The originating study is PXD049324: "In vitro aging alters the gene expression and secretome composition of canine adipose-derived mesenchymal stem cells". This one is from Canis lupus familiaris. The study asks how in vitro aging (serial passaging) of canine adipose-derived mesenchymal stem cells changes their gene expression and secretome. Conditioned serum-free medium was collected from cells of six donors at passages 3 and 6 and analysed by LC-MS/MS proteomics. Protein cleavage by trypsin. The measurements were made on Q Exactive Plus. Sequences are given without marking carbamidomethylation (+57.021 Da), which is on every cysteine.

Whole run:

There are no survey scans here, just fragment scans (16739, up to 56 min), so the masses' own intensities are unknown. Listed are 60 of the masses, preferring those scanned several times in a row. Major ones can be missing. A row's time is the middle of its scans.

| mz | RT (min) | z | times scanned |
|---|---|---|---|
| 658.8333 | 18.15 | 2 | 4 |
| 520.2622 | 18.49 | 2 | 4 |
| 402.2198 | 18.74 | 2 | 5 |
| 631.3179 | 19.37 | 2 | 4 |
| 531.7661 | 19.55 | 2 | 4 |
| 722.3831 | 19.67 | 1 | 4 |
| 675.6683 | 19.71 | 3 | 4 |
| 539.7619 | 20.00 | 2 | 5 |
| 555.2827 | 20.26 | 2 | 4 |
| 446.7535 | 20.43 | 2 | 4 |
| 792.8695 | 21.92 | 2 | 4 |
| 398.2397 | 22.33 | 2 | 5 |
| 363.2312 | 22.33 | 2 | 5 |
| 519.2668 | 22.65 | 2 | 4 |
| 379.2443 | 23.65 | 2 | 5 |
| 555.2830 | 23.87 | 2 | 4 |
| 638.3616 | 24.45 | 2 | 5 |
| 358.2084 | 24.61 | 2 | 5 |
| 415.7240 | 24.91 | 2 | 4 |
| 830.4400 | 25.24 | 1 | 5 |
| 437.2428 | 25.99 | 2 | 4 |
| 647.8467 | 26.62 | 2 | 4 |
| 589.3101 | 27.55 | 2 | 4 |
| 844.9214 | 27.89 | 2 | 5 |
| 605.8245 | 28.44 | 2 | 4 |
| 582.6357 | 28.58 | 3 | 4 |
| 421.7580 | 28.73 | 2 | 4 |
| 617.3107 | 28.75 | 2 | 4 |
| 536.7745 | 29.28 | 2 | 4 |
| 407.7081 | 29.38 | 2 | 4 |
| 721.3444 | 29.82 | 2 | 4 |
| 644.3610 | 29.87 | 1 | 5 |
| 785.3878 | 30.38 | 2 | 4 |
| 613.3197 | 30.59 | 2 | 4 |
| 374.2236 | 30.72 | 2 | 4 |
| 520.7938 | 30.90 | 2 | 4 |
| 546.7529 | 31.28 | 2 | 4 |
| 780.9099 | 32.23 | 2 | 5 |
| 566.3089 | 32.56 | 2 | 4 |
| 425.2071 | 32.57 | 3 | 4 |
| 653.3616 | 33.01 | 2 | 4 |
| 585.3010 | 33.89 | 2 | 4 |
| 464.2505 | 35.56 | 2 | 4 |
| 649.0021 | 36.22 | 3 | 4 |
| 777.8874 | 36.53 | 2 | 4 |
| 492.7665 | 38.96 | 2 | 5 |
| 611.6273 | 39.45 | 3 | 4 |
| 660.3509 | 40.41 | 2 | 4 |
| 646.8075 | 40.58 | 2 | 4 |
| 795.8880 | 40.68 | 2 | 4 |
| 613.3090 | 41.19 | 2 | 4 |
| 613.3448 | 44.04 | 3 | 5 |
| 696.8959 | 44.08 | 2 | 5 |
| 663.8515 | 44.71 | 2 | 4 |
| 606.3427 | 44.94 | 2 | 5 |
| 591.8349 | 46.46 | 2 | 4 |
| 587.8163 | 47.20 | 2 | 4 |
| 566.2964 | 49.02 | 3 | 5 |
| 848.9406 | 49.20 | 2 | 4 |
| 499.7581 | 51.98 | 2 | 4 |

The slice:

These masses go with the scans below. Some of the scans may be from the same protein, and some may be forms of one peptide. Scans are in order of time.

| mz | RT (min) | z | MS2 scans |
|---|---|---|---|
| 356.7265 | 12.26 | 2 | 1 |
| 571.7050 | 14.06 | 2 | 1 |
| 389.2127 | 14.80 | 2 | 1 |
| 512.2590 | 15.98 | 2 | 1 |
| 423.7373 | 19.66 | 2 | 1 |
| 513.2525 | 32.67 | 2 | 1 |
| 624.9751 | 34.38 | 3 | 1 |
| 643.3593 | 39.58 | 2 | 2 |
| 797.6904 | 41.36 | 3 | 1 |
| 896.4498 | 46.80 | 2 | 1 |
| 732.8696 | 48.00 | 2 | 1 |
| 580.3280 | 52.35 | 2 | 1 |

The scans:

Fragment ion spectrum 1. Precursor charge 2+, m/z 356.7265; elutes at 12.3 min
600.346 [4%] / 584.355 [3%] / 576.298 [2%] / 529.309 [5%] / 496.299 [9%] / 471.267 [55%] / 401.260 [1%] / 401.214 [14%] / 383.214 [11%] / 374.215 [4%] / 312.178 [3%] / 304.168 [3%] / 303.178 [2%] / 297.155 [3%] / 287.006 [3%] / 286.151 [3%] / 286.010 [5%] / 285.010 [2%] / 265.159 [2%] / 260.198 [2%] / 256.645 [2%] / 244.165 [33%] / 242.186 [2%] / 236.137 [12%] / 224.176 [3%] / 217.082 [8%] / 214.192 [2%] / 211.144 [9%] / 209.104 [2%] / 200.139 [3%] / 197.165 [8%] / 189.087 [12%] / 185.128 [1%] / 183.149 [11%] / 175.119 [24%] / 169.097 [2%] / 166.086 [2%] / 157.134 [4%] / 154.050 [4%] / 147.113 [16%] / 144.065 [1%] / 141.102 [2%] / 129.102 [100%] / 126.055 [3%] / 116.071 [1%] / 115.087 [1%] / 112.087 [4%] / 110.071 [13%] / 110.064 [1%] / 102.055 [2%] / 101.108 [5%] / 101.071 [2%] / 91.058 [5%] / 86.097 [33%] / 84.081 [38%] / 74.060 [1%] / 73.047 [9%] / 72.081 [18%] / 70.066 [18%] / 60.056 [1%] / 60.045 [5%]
Rank 1: unknown

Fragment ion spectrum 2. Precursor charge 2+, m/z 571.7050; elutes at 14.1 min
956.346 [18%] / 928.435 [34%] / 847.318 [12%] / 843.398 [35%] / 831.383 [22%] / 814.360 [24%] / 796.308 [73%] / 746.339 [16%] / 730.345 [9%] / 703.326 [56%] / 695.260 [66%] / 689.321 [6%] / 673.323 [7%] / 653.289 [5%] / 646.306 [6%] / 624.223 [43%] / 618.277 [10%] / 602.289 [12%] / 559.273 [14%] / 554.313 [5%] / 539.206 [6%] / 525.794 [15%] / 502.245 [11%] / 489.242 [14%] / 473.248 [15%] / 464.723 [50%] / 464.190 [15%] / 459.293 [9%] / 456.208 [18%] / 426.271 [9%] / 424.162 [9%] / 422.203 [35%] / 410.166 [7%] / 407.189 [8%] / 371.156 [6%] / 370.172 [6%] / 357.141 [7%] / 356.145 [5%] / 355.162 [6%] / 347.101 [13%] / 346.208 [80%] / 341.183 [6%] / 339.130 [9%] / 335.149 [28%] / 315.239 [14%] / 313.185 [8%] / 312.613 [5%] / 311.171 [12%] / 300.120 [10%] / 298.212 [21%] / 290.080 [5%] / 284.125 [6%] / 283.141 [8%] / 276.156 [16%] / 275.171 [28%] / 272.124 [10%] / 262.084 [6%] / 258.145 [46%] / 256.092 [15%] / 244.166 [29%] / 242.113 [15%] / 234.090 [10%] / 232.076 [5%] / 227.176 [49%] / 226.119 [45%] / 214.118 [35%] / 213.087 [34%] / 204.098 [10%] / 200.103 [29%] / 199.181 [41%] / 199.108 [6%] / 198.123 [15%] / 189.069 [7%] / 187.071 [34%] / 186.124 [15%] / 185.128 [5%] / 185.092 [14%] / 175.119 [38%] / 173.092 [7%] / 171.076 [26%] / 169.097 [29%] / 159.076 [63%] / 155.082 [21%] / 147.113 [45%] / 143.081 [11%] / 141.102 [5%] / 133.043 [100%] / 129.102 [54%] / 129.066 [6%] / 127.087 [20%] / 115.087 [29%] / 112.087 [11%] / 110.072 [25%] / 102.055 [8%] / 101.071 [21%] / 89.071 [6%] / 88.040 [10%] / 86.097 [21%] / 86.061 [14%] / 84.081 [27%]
Rank 1: DACTACECR
Confidence: high
Source protein: Lactoperoxidase (PXDN, A0A8C0S4L1)
Annotated peaks: 175.119 = y1 | 335.149 = y2 | 464.190 = y3 | 624.223 = y4 | 312.613 = y4(2+) | 695.260 = y5 | 796.308 = y6 | 956.346 = y7 | 187.071 = b2 | 347.101 = b3 | 339.130 = y5-H2O(2+) | 88.040 = a1 | 159.076 = a2 | 102.055 = imm. E | 112.087 = imm. R-NH3 | 133.043 = imm. C(cam)
Another precursor seems to contribute: VNPQGSGPEEK/2 at m/z 571.28, with 147.113 = y1 | 214.118 = b2 | 276.156 = y2 | 311.171 = b3 | 559.273 = y5 | 646.306 = y6 | 703.326 = y7 | 831.383 = y8 | 928.435 = y9

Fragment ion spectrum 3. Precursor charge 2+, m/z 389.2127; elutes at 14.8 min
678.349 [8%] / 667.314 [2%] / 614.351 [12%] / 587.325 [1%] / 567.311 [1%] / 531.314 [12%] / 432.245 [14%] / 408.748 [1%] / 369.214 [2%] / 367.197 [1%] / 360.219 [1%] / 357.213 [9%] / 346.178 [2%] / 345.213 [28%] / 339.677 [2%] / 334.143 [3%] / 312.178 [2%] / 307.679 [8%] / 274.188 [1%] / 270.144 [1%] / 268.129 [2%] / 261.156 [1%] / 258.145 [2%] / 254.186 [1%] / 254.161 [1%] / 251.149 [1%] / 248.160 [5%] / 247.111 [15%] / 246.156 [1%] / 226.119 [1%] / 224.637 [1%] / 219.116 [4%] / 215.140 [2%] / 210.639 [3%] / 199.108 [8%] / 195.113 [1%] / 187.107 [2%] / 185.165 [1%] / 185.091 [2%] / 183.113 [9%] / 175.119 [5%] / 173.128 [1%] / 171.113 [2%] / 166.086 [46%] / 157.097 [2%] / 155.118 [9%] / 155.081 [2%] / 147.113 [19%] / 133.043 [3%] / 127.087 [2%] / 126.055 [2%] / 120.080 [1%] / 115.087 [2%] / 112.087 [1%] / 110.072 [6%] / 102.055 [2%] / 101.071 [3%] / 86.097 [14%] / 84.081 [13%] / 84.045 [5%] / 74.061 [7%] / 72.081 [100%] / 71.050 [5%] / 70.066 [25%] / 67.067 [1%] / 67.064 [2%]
Rank 1: VM[Oxidation]VSPTK
Confidence: high
Source protein: Nucleolin (NCL, A0A8P0SFS6)
Annotated peaks: 147.113 = y1 | 248.160 = y2 | 345.213 = y3 | 432.245 = y4 | 531.314 = y5 | 678.349 = y6 | 339.677 = y6(2+) | 247.111 = b2 | 346.178 = b3 | 614.351 = y6-CH4SO | 307.679 = y6-CH4SO(2+) | 183.113 = b2-CH4SO | 369.214 = b4-CH4SO | 567.311 = b6-CH4SO | 219.116 = a2 | 357.213 = parent-CH4SO(2+) | 157.097 = internal-SP-CO | 171.113 = internal-PT-CO | 185.091 = internal-SP | 187.107 = internal-VS | 199.108 = internal-PT | 334.143 = internal-M[Oxidation]VS | 70.066 = imm. P | 72.081 = imm. V | 74.061 = imm. T | 84.081 = imm. K-NH3

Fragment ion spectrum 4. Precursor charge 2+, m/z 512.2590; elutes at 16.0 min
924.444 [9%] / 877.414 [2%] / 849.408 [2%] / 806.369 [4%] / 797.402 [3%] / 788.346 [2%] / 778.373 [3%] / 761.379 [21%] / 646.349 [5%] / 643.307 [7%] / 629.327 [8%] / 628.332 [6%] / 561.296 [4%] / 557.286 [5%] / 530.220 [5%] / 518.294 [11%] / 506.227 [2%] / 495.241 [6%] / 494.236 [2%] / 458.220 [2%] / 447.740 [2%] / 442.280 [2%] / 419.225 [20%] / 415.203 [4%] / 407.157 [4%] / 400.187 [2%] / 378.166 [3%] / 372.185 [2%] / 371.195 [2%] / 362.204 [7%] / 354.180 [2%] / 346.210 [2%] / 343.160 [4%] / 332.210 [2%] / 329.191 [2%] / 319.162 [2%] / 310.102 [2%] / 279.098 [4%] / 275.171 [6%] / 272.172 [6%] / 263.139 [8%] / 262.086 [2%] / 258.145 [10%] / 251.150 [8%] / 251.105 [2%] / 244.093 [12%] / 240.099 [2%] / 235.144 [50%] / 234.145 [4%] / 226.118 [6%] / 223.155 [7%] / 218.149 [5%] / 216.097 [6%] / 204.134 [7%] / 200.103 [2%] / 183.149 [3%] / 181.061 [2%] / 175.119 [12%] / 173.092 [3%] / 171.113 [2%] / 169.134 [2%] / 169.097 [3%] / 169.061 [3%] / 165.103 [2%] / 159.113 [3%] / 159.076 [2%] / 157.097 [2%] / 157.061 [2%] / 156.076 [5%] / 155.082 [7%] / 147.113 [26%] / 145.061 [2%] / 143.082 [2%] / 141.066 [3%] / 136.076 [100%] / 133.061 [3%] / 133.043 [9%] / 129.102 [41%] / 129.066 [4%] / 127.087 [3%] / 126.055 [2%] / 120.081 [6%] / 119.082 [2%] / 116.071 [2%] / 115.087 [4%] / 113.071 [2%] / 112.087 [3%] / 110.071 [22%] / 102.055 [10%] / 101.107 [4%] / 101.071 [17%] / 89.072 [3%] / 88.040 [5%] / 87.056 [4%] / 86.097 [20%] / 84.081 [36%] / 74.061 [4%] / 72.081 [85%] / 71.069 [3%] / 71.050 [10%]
Rank 1: VYDQVGSQK
Confidence: high
Source protein: Thimet oligopeptidase (THOP1, A0A8C0MK53)
Annotated peaks: 147.113 = y1 | 275.171 = y2 | 362.204 = y3 | 419.225 = y4 | 518.294 = y5 | 646.349 = y6 | 761.379 = y7 | 924.444 = y8 | 263.139 = b2 | 378.166 = b3 | 506.227 = b4 | 129.102 = y1-H2O | 258.145 = y2-NH3 | 629.327 = y6-NH3 | 372.185 = y7-H2O(2+) | 235.144 = a2 | 145.061 = internal-GS | 157.097 = internal-VG | 216.097 = internal-SQ | 244.093 = internal-DQ | 251.105 = internal-YD-CO | 279.098 = internal-YD | 343.160 = internal-DQV | 407.157 = internal-YDQ | 72.081 = imm. V | 84.081 = imm. K-NH3 | 88.040 = imm. D | 101.071 = imm. Q | 101.107 = imm. K | 136.076 = imm. Y

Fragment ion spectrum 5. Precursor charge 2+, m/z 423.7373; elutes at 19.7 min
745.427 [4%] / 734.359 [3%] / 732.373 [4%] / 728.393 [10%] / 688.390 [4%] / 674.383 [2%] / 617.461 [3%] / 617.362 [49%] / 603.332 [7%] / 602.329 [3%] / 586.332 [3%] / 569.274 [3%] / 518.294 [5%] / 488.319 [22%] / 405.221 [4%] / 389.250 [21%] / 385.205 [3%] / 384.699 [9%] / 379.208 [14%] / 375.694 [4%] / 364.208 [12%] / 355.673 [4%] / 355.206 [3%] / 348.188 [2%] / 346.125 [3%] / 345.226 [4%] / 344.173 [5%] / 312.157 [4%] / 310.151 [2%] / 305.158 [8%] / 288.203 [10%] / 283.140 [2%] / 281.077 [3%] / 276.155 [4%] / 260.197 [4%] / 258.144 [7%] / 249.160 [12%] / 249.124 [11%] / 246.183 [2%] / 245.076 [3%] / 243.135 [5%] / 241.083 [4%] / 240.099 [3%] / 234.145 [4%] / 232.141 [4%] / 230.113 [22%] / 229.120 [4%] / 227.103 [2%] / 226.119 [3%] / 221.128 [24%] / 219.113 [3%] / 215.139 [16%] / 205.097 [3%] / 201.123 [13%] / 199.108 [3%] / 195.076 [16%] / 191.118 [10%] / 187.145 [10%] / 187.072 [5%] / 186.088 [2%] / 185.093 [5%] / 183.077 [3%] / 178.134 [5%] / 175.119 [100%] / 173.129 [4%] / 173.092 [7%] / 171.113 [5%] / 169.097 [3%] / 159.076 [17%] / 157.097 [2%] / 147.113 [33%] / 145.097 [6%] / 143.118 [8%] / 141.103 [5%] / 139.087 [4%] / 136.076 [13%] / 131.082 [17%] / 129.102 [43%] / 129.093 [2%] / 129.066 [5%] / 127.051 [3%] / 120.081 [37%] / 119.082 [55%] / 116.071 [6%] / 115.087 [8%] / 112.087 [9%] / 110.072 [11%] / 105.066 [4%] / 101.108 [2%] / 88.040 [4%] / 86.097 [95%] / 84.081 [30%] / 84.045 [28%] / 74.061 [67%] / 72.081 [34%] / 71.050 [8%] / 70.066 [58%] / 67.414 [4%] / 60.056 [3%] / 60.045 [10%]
Rank 1: TQEVTLR
Confidence: high
Source protein: Lactoperoxidase (PXDN, A0A8C0S4L1)
Annotated peaks: 175.119 = y1 | 288.203 = y2 | 389.250 = y3 | 488.319 = y4 | 617.362 = y5 | 745.427 = y6 | 230.113 = b2 | 728.393 = y6-NH3 | 364.208 = y6-H2O(2+) | 74.061 = a1 | 72.081 = imm. V | 84.045 = imm. E-H2O | 86.097 = imm. L/I | 112.087 = imm. R-NH3

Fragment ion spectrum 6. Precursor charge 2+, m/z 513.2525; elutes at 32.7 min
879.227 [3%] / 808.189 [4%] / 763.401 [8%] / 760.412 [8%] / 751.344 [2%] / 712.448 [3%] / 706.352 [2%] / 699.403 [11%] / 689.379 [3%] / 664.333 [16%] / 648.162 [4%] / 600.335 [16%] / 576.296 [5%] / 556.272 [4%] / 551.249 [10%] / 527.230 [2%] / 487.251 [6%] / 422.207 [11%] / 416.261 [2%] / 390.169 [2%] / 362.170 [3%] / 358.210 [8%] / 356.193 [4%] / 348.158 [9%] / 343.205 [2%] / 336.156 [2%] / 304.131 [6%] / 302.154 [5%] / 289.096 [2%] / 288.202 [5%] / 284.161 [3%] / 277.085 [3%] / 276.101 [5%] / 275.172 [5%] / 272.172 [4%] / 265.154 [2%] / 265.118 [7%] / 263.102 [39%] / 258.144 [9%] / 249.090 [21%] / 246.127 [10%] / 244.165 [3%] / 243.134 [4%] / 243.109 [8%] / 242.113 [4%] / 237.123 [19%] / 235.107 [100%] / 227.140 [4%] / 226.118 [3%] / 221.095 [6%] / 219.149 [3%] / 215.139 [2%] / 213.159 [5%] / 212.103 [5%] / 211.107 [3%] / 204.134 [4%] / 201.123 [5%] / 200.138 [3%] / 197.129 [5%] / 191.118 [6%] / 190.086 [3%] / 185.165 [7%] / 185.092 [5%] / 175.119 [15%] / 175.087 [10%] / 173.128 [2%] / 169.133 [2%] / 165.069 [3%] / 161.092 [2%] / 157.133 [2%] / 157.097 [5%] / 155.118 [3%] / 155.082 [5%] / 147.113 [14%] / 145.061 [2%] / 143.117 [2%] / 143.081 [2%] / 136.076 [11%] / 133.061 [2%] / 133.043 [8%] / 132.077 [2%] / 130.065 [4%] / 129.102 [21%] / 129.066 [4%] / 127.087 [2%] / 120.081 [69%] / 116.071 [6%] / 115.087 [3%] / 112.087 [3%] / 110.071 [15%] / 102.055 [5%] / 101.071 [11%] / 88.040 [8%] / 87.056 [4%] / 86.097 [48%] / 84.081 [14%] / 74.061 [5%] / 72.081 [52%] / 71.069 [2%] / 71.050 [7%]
Rank 1: DFVLEM[Oxidation]QK
Confidence: high
Source protein: Lactoperoxidase (PXDN, A0A8C0S4L1)
Annotated peaks: 147.113 = y1 | 275.172 = y2 | 422.207 = y3 | 551.249 = y4 | 664.333 = y5 | 763.401 = y6 | 263.102 = b2 | 362.170 = b3 | 129.102 = y1-H2O | 258.144 = y2-NH3 | 358.210 = y3-CH4SO | 487.251 = y4-CH4SO | 600.335 = y5-CH4SO | 699.403 = y6-CH4SO | 88.040 = a1 | 235.107 = a2 | 185.165 = internal-VL-CO | 213.159 = internal-VL | 215.139 = internal-LE-CO | 243.134 = internal-LE | 249.090 = internal-EM[Oxidation]-CO | 276.101 = internal-M[Oxidation]Q | 277.085 = internal-EM[Oxidation] | 390.169 = internal-LEM[Oxidation] | 72.081 = imm. V | 84.081 = imm. K-NH3 | 86.097 = imm. L/I | 101.071 = imm. Q | 102.055 = imm. E | 120.081 = imm. F

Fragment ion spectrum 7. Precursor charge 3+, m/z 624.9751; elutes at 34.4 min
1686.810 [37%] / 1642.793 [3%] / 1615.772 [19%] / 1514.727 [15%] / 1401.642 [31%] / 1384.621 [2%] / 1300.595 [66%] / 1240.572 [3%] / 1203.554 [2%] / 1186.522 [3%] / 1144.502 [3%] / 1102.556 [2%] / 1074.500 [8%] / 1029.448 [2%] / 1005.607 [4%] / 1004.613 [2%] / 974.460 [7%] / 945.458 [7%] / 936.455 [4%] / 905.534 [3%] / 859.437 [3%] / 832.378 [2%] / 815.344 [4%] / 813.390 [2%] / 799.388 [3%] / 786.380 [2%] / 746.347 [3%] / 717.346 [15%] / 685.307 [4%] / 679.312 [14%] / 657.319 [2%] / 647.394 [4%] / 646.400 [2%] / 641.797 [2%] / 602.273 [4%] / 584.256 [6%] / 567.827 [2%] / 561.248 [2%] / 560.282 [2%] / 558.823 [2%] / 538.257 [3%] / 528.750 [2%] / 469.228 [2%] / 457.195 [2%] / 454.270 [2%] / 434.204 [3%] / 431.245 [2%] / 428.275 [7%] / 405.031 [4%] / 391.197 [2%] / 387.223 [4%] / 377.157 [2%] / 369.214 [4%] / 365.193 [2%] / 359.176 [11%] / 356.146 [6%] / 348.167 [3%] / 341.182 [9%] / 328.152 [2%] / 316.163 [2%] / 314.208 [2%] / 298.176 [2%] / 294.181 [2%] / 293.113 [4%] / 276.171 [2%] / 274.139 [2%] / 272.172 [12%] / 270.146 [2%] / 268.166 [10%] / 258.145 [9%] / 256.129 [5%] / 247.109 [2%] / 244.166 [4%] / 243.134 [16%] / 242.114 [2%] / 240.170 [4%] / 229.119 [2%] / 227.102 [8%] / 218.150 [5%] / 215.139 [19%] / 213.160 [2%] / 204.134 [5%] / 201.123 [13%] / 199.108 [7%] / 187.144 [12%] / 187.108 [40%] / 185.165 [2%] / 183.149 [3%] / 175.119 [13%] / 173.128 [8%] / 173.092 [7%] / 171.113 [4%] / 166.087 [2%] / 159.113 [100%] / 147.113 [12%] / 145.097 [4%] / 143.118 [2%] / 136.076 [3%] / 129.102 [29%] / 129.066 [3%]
Rank 1: SVATITPEELDCERPR
Confidence: high
Source protein: Lactoperoxidase (PXDN, A0A8C0S4L1)
Annotated peaks: 175.119 = y1 | 272.172 = y2 | 428.275 = y3 | 717.346 = y5 | 359.176 = y5(2+) | 832.378 = y6 | 945.458 = y7 | 1074.500 = y8 | 602.273 = y9(2+) | 1300.595 = y10 | 1401.642 = y11 | 1514.727 = y12 | 1615.772 = y13 | 1686.810 = y14 | 187.108 = b2 | 258.145 = b3 | 815.344 = y6-NH3 | 528.750 = y8-H2O(2+) | 1186.522 = y9-NH3 | 641.797 = y10-H2O(2+) | 1384.621 = y11-NH3 | 799.388 = y13-H2O(2+) | 341.182 = b4-H2O | 454.270 = b5-H2O | 159.113 = a2 | 143.118 = internal-VA-CO | 145.097 = internal-AT-CO | 171.113 = internal-VA | 173.092 = internal-AT | 187.144 = internal-TI-CO | 199.108 = internal-TP | 201.123 = internal-LD-CO | 215.139 = internal-TI | 227.102 = internal-PE | 229.119 = internal-LD | 243.134 = internal-EL | 328.152 = internal-TPE | 356.146 = internal-PEE | 387.223 = internal-ATIT | 457.195 = internal-TPEE | 469.228 = internal-PEEL | 584.256 = internal-PEELD

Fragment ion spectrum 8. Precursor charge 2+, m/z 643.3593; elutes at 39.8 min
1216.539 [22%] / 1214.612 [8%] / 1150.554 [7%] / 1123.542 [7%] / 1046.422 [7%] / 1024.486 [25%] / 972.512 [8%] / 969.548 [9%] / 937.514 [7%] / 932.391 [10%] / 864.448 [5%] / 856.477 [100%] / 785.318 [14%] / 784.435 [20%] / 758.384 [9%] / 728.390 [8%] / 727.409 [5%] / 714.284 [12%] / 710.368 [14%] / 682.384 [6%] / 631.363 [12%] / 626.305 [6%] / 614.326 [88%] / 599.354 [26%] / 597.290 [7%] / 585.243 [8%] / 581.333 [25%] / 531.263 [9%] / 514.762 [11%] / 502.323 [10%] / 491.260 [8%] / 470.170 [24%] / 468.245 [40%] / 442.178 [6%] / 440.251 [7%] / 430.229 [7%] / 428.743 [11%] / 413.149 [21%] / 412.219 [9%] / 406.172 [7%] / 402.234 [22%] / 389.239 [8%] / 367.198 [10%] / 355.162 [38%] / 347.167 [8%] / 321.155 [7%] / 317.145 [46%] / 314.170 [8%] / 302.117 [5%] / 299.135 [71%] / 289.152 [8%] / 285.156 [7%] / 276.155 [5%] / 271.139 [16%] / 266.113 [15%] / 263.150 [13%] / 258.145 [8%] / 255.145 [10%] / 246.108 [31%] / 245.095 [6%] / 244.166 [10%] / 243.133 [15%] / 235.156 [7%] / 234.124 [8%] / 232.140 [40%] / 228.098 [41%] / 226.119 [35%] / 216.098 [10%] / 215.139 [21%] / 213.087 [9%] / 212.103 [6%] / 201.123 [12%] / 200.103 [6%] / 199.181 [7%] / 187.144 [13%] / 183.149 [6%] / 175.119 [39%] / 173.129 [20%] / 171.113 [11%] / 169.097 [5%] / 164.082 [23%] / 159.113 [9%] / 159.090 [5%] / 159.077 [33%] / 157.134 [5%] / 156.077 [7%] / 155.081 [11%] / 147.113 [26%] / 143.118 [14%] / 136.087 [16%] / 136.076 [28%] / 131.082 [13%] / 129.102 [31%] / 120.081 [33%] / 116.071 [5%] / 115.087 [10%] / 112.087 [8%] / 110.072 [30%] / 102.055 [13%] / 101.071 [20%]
Rank 1: TGSAIPQELLEK
Confidence: fairly high
Source protein: Thimet oligopeptidase (THOP1, A0A8C0MK53)
Annotated peaks: 147.113 = y1 | 276.155 = y2 | 389.239 = y3 | 502.323 = y4 | 631.363 = y5 | 856.477 = y7 | 428.743 = y7(2+) | 159.077 = b2 | 246.108 = b3 | 317.145 = b4 | 430.229 = b5 | 129.102 = y1-H2O | 258.145 = y2-H2O | 228.098 = b3-H2O | 299.135 = b4-H2O | 412.219 = b5-H2O | 131.082 = a2 | 289.152 = a4 | 402.234 = a5 | 216.098 = internal-GSA | 355.162 = internal-PQE | 468.245 = internal-IPQE | 710.368 = internal-PQELLE | 101.071 = imm. Q | 102.055 = imm. E

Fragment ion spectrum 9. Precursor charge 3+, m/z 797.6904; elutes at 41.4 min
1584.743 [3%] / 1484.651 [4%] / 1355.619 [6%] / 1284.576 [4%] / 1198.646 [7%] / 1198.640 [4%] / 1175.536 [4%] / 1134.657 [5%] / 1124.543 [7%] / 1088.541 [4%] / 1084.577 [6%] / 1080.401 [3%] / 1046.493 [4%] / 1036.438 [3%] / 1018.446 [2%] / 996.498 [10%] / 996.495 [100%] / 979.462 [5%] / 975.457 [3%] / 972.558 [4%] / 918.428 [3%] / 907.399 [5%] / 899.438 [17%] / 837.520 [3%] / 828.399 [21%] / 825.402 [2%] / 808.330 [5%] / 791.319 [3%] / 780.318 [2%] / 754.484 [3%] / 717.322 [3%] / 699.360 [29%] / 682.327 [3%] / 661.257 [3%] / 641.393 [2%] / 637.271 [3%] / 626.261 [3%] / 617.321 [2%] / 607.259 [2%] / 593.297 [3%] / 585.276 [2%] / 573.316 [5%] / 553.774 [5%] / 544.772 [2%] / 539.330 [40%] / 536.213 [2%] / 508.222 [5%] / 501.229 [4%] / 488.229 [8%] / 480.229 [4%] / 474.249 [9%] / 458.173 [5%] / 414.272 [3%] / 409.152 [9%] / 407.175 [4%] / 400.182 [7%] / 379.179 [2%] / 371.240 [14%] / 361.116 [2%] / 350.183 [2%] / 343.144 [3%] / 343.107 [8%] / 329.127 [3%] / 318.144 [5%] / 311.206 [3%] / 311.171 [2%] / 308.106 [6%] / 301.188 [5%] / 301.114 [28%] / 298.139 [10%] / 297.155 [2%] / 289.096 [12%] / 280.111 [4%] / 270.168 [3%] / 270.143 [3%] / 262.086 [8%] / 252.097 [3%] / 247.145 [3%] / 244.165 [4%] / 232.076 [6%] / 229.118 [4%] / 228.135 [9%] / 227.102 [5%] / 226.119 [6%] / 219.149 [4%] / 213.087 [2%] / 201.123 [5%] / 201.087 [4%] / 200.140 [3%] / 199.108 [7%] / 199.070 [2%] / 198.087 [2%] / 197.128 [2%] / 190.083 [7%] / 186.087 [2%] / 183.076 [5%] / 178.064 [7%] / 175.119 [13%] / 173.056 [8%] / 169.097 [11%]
Rank 1: DGQVTCFVEACQPAECPAPVR
Confidence: high
Source protein: Lactoperoxidase (PXDN, A0A8C0S4L1)
Annotated peaks: 175.119 = y1 | 371.240 = y3 | 539.330 = y5 | 270.168 = y5(2+) | 699.360 = y6 | 350.183 = y6(2+) | 828.399 = y7 | 899.438 = y8 | 996.495 = y9 | 1124.543 = y10 | 1284.576 = y11 | 1355.619 = y12 | 1484.651 = y13 | 173.056 = b2 | 301.114 = b3 | 400.182 = b4 | 501.229 = b5 | 661.257 = b6 | 808.330 = b7 | 907.399 = b8 | 1036.438 = b9 | 682.327 = y6-NH3 | 979.462 = y9-NH3 | 553.774 = y10-H2O(2+) | 169.097 = internal-PA | 183.076 = internal-EA-H2O | 186.087 = internal-GQ | 197.128 = internal-PV | 200.140 = internal-QV-CO | 201.087 = internal-EA | 201.123 = internal-VT | 219.149 = internal-FV-CO | 226.119 = internal-QP | 228.135 = internal-QV | 229.118 = internal-VE | 232.076 = internal-AC | 247.145 = internal-FV | 262.086 = internal-TC | 280.111 = internal-CF-CO | 289.096 = internal-CQ | 297.155 = internal-QPA | 298.139 = internal-PAE | 308.106 = internal-CF | 329.127 = internal-CPA | 343.107 = internal-EAC-H2O | 361.116 = internal-EAC | 407.175 = internal-CFV | 409.152 = internal-TCF | 458.173 = internal-PAEC | 508.222 = internal-VTCF | 536.213 = internal-CFVE | 626.261 = internal-PAECPA

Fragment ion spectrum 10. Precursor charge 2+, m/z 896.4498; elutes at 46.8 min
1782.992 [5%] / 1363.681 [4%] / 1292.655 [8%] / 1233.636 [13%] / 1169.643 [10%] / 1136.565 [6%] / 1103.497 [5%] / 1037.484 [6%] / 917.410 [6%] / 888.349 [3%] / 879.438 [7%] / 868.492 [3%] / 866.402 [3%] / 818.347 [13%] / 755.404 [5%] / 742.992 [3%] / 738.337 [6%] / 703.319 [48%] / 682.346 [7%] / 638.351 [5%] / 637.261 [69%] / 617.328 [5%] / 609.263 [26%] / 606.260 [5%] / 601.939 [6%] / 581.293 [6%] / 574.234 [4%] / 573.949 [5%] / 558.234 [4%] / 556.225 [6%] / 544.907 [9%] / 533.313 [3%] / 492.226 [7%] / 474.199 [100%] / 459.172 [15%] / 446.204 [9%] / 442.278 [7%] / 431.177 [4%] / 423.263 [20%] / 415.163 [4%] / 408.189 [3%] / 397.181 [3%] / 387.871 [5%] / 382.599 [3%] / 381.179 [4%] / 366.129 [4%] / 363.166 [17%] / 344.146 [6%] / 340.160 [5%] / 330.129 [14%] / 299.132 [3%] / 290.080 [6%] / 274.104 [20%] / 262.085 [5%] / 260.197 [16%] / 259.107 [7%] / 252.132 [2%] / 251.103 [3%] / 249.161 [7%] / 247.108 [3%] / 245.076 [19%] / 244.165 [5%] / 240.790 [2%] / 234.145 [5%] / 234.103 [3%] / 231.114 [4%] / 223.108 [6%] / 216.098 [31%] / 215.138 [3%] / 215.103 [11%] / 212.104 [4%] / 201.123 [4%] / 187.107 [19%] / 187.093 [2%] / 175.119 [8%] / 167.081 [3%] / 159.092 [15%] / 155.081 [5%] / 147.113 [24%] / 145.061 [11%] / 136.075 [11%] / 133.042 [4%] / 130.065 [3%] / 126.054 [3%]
Rank 1: DVDEVSTLLHTSIM[Oxidation]SK picked at isotope +1
Confidence: high
Source protein: T-complex protein 1 subunit theta (CCT8, A0A8I3P949)
Annotated peaks: 147.113 = y1 | 234.145 = y2 | 381.179 = y3 | 581.293 = y5 | 682.346 = y6 | 1233.636 = y11 | 617.328 = y11(2+) | 215.103 = b2 | 330.129 = b3 | 459.172 = b4 | 558.234 = b5 | 363.166 = y3-H2O | 755.404 = y7-CH4SO | 868.492 = y8-CH4SO | 1169.643 = y11-CH4SO | 187.107 = a2 | 431.177 = a4

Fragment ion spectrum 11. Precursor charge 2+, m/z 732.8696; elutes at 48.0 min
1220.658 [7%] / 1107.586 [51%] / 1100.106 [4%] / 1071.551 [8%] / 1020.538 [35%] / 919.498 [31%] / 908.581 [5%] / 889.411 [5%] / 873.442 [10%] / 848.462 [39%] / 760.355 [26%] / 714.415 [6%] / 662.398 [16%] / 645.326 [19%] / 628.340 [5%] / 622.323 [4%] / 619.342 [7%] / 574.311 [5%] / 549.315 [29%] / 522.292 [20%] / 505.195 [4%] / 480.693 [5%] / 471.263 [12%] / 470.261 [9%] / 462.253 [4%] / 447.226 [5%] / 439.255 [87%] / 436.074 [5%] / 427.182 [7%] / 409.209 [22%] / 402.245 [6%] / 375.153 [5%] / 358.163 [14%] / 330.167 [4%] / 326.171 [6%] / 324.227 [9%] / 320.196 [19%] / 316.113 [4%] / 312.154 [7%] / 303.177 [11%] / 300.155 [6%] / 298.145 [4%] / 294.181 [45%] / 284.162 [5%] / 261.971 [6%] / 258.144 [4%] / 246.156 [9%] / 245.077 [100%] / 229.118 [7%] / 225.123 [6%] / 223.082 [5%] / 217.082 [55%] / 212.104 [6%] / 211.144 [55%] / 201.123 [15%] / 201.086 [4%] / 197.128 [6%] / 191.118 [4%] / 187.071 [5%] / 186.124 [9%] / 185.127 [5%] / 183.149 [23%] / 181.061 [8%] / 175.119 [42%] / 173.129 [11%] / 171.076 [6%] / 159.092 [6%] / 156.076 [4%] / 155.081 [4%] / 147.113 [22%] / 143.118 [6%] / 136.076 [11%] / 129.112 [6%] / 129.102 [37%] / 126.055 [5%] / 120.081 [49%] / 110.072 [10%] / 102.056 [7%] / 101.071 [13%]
Rank 1: DEISTADAIFVQR
Confidence: high
Source protein: Plasminogen activator inhibitor 1 (SERPINE1, A0A8C0SB04)
Annotated peaks: 175.119 = y1 | 303.177 = y2 | 402.245 = y3 | 549.315 = y4 | 662.398 = y5 | 848.462 = y7 | 919.498 = y8 | 1020.538 = y9 | 1107.586 = y10 | 1220.658 = y11 | 245.077 = b2 | 358.163 = b3 | 427.182 = b4-H2O | 217.082 = a2 | 330.167 = a3 | 173.129 = internal-IS-CO | 185.127 = internal-AI | 187.071 = internal-AD | 201.123 = internal-IS | 300.155 = internal-DAI | 375.153 = internal-STAD | 447.226 = internal-DAIF | 101.071 = imm. Q | 102.056 = imm. E | 120.081 = imm. F | 129.112 = imm. R

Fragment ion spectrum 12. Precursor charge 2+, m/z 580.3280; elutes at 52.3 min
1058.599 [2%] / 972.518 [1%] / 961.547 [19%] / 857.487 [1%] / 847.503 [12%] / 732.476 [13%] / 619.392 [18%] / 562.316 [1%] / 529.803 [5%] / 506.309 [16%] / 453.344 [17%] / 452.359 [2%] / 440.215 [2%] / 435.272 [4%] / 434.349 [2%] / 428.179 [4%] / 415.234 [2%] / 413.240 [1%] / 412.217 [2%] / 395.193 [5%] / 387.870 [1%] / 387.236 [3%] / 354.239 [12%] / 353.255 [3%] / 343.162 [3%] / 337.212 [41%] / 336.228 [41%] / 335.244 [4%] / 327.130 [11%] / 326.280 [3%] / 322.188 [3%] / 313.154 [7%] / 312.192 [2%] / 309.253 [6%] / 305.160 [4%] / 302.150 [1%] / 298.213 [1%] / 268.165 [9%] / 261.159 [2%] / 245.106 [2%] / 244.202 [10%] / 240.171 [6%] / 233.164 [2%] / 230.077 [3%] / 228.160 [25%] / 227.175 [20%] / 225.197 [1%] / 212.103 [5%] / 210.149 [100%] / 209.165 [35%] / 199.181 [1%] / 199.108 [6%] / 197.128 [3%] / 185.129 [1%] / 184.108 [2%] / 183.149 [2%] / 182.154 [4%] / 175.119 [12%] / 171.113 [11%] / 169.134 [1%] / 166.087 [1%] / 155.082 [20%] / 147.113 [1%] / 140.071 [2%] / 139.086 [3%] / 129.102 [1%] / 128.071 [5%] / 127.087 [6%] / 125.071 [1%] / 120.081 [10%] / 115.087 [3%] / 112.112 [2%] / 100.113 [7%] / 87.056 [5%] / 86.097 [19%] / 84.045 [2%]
Rank 1: TPNDLLALFR
Confidence: high
Source protein: Lactoperoxidase (PXDN, A0A8C0S4L1)
Annotated peaks: 175.119 = y1 | 322.188 = y2 | 435.272 = y3 | 506.309 = y4 | 619.392 = y5 | 732.476 = y6 | 847.503 = y7 | 961.547 = y8 | 1058.599 = y9 | 529.803 = y9(2+) | 199.108 = b2 | 313.154 = b3 | 428.179 = b4 | 305.160 = y2-NH3 | 171.113 = a2 | 298.213 = internal-LLA | 327.130 = internal-PND | 343.162 = internal-NDL | 413.240 = internal-DLLA | 440.215 = internal-PNDL | 86.097 = imm. L/I | 87.056 = imm. N | 120.081 = imm. F

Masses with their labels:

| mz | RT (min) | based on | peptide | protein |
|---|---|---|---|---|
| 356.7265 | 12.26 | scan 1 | unassigned | - |
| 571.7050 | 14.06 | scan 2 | DACTACECR | PXDN |
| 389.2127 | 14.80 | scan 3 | VM[Oxidation]VSPTK | NCL |
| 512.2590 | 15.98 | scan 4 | VYDQVGSQK | THOP1 |
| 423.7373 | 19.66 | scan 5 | TQEVTLR | PXDN |
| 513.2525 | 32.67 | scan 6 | DFVLEM[Oxidation]QK | PXDN |
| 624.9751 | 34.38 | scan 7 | SVATITPEELDCERPR | PXDN |
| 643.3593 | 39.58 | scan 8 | TGSAIPQELLEK | THOP1 |
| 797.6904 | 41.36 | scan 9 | DGQVTCFVEACQPAECPAPVR | PXDN |
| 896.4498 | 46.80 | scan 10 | DVDEVSTLLHTSIM[Oxidation]SK picked at isotope +1 | CCT8 |
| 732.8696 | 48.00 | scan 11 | DEISTADAIFVQR | SERPINE1 |
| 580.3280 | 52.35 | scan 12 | TPNDLLALFR | PXDN |

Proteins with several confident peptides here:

- Scans 2, 5, 6, 7, 9 and 12: 6 peptides of Lactoperoxidase (PXDN, A0A8C0S4L1). These scans cover residues 232-247, 328-334, 653-662, 1387-1394 and 1432-1461 of its 1479 residues.
- Scans 4 and 8: 2 peptides of Thimet oligopeptidase (THOP1, A0A8C0MK53). These scans cover residues 47-55 and 527-538 of its 688 residues.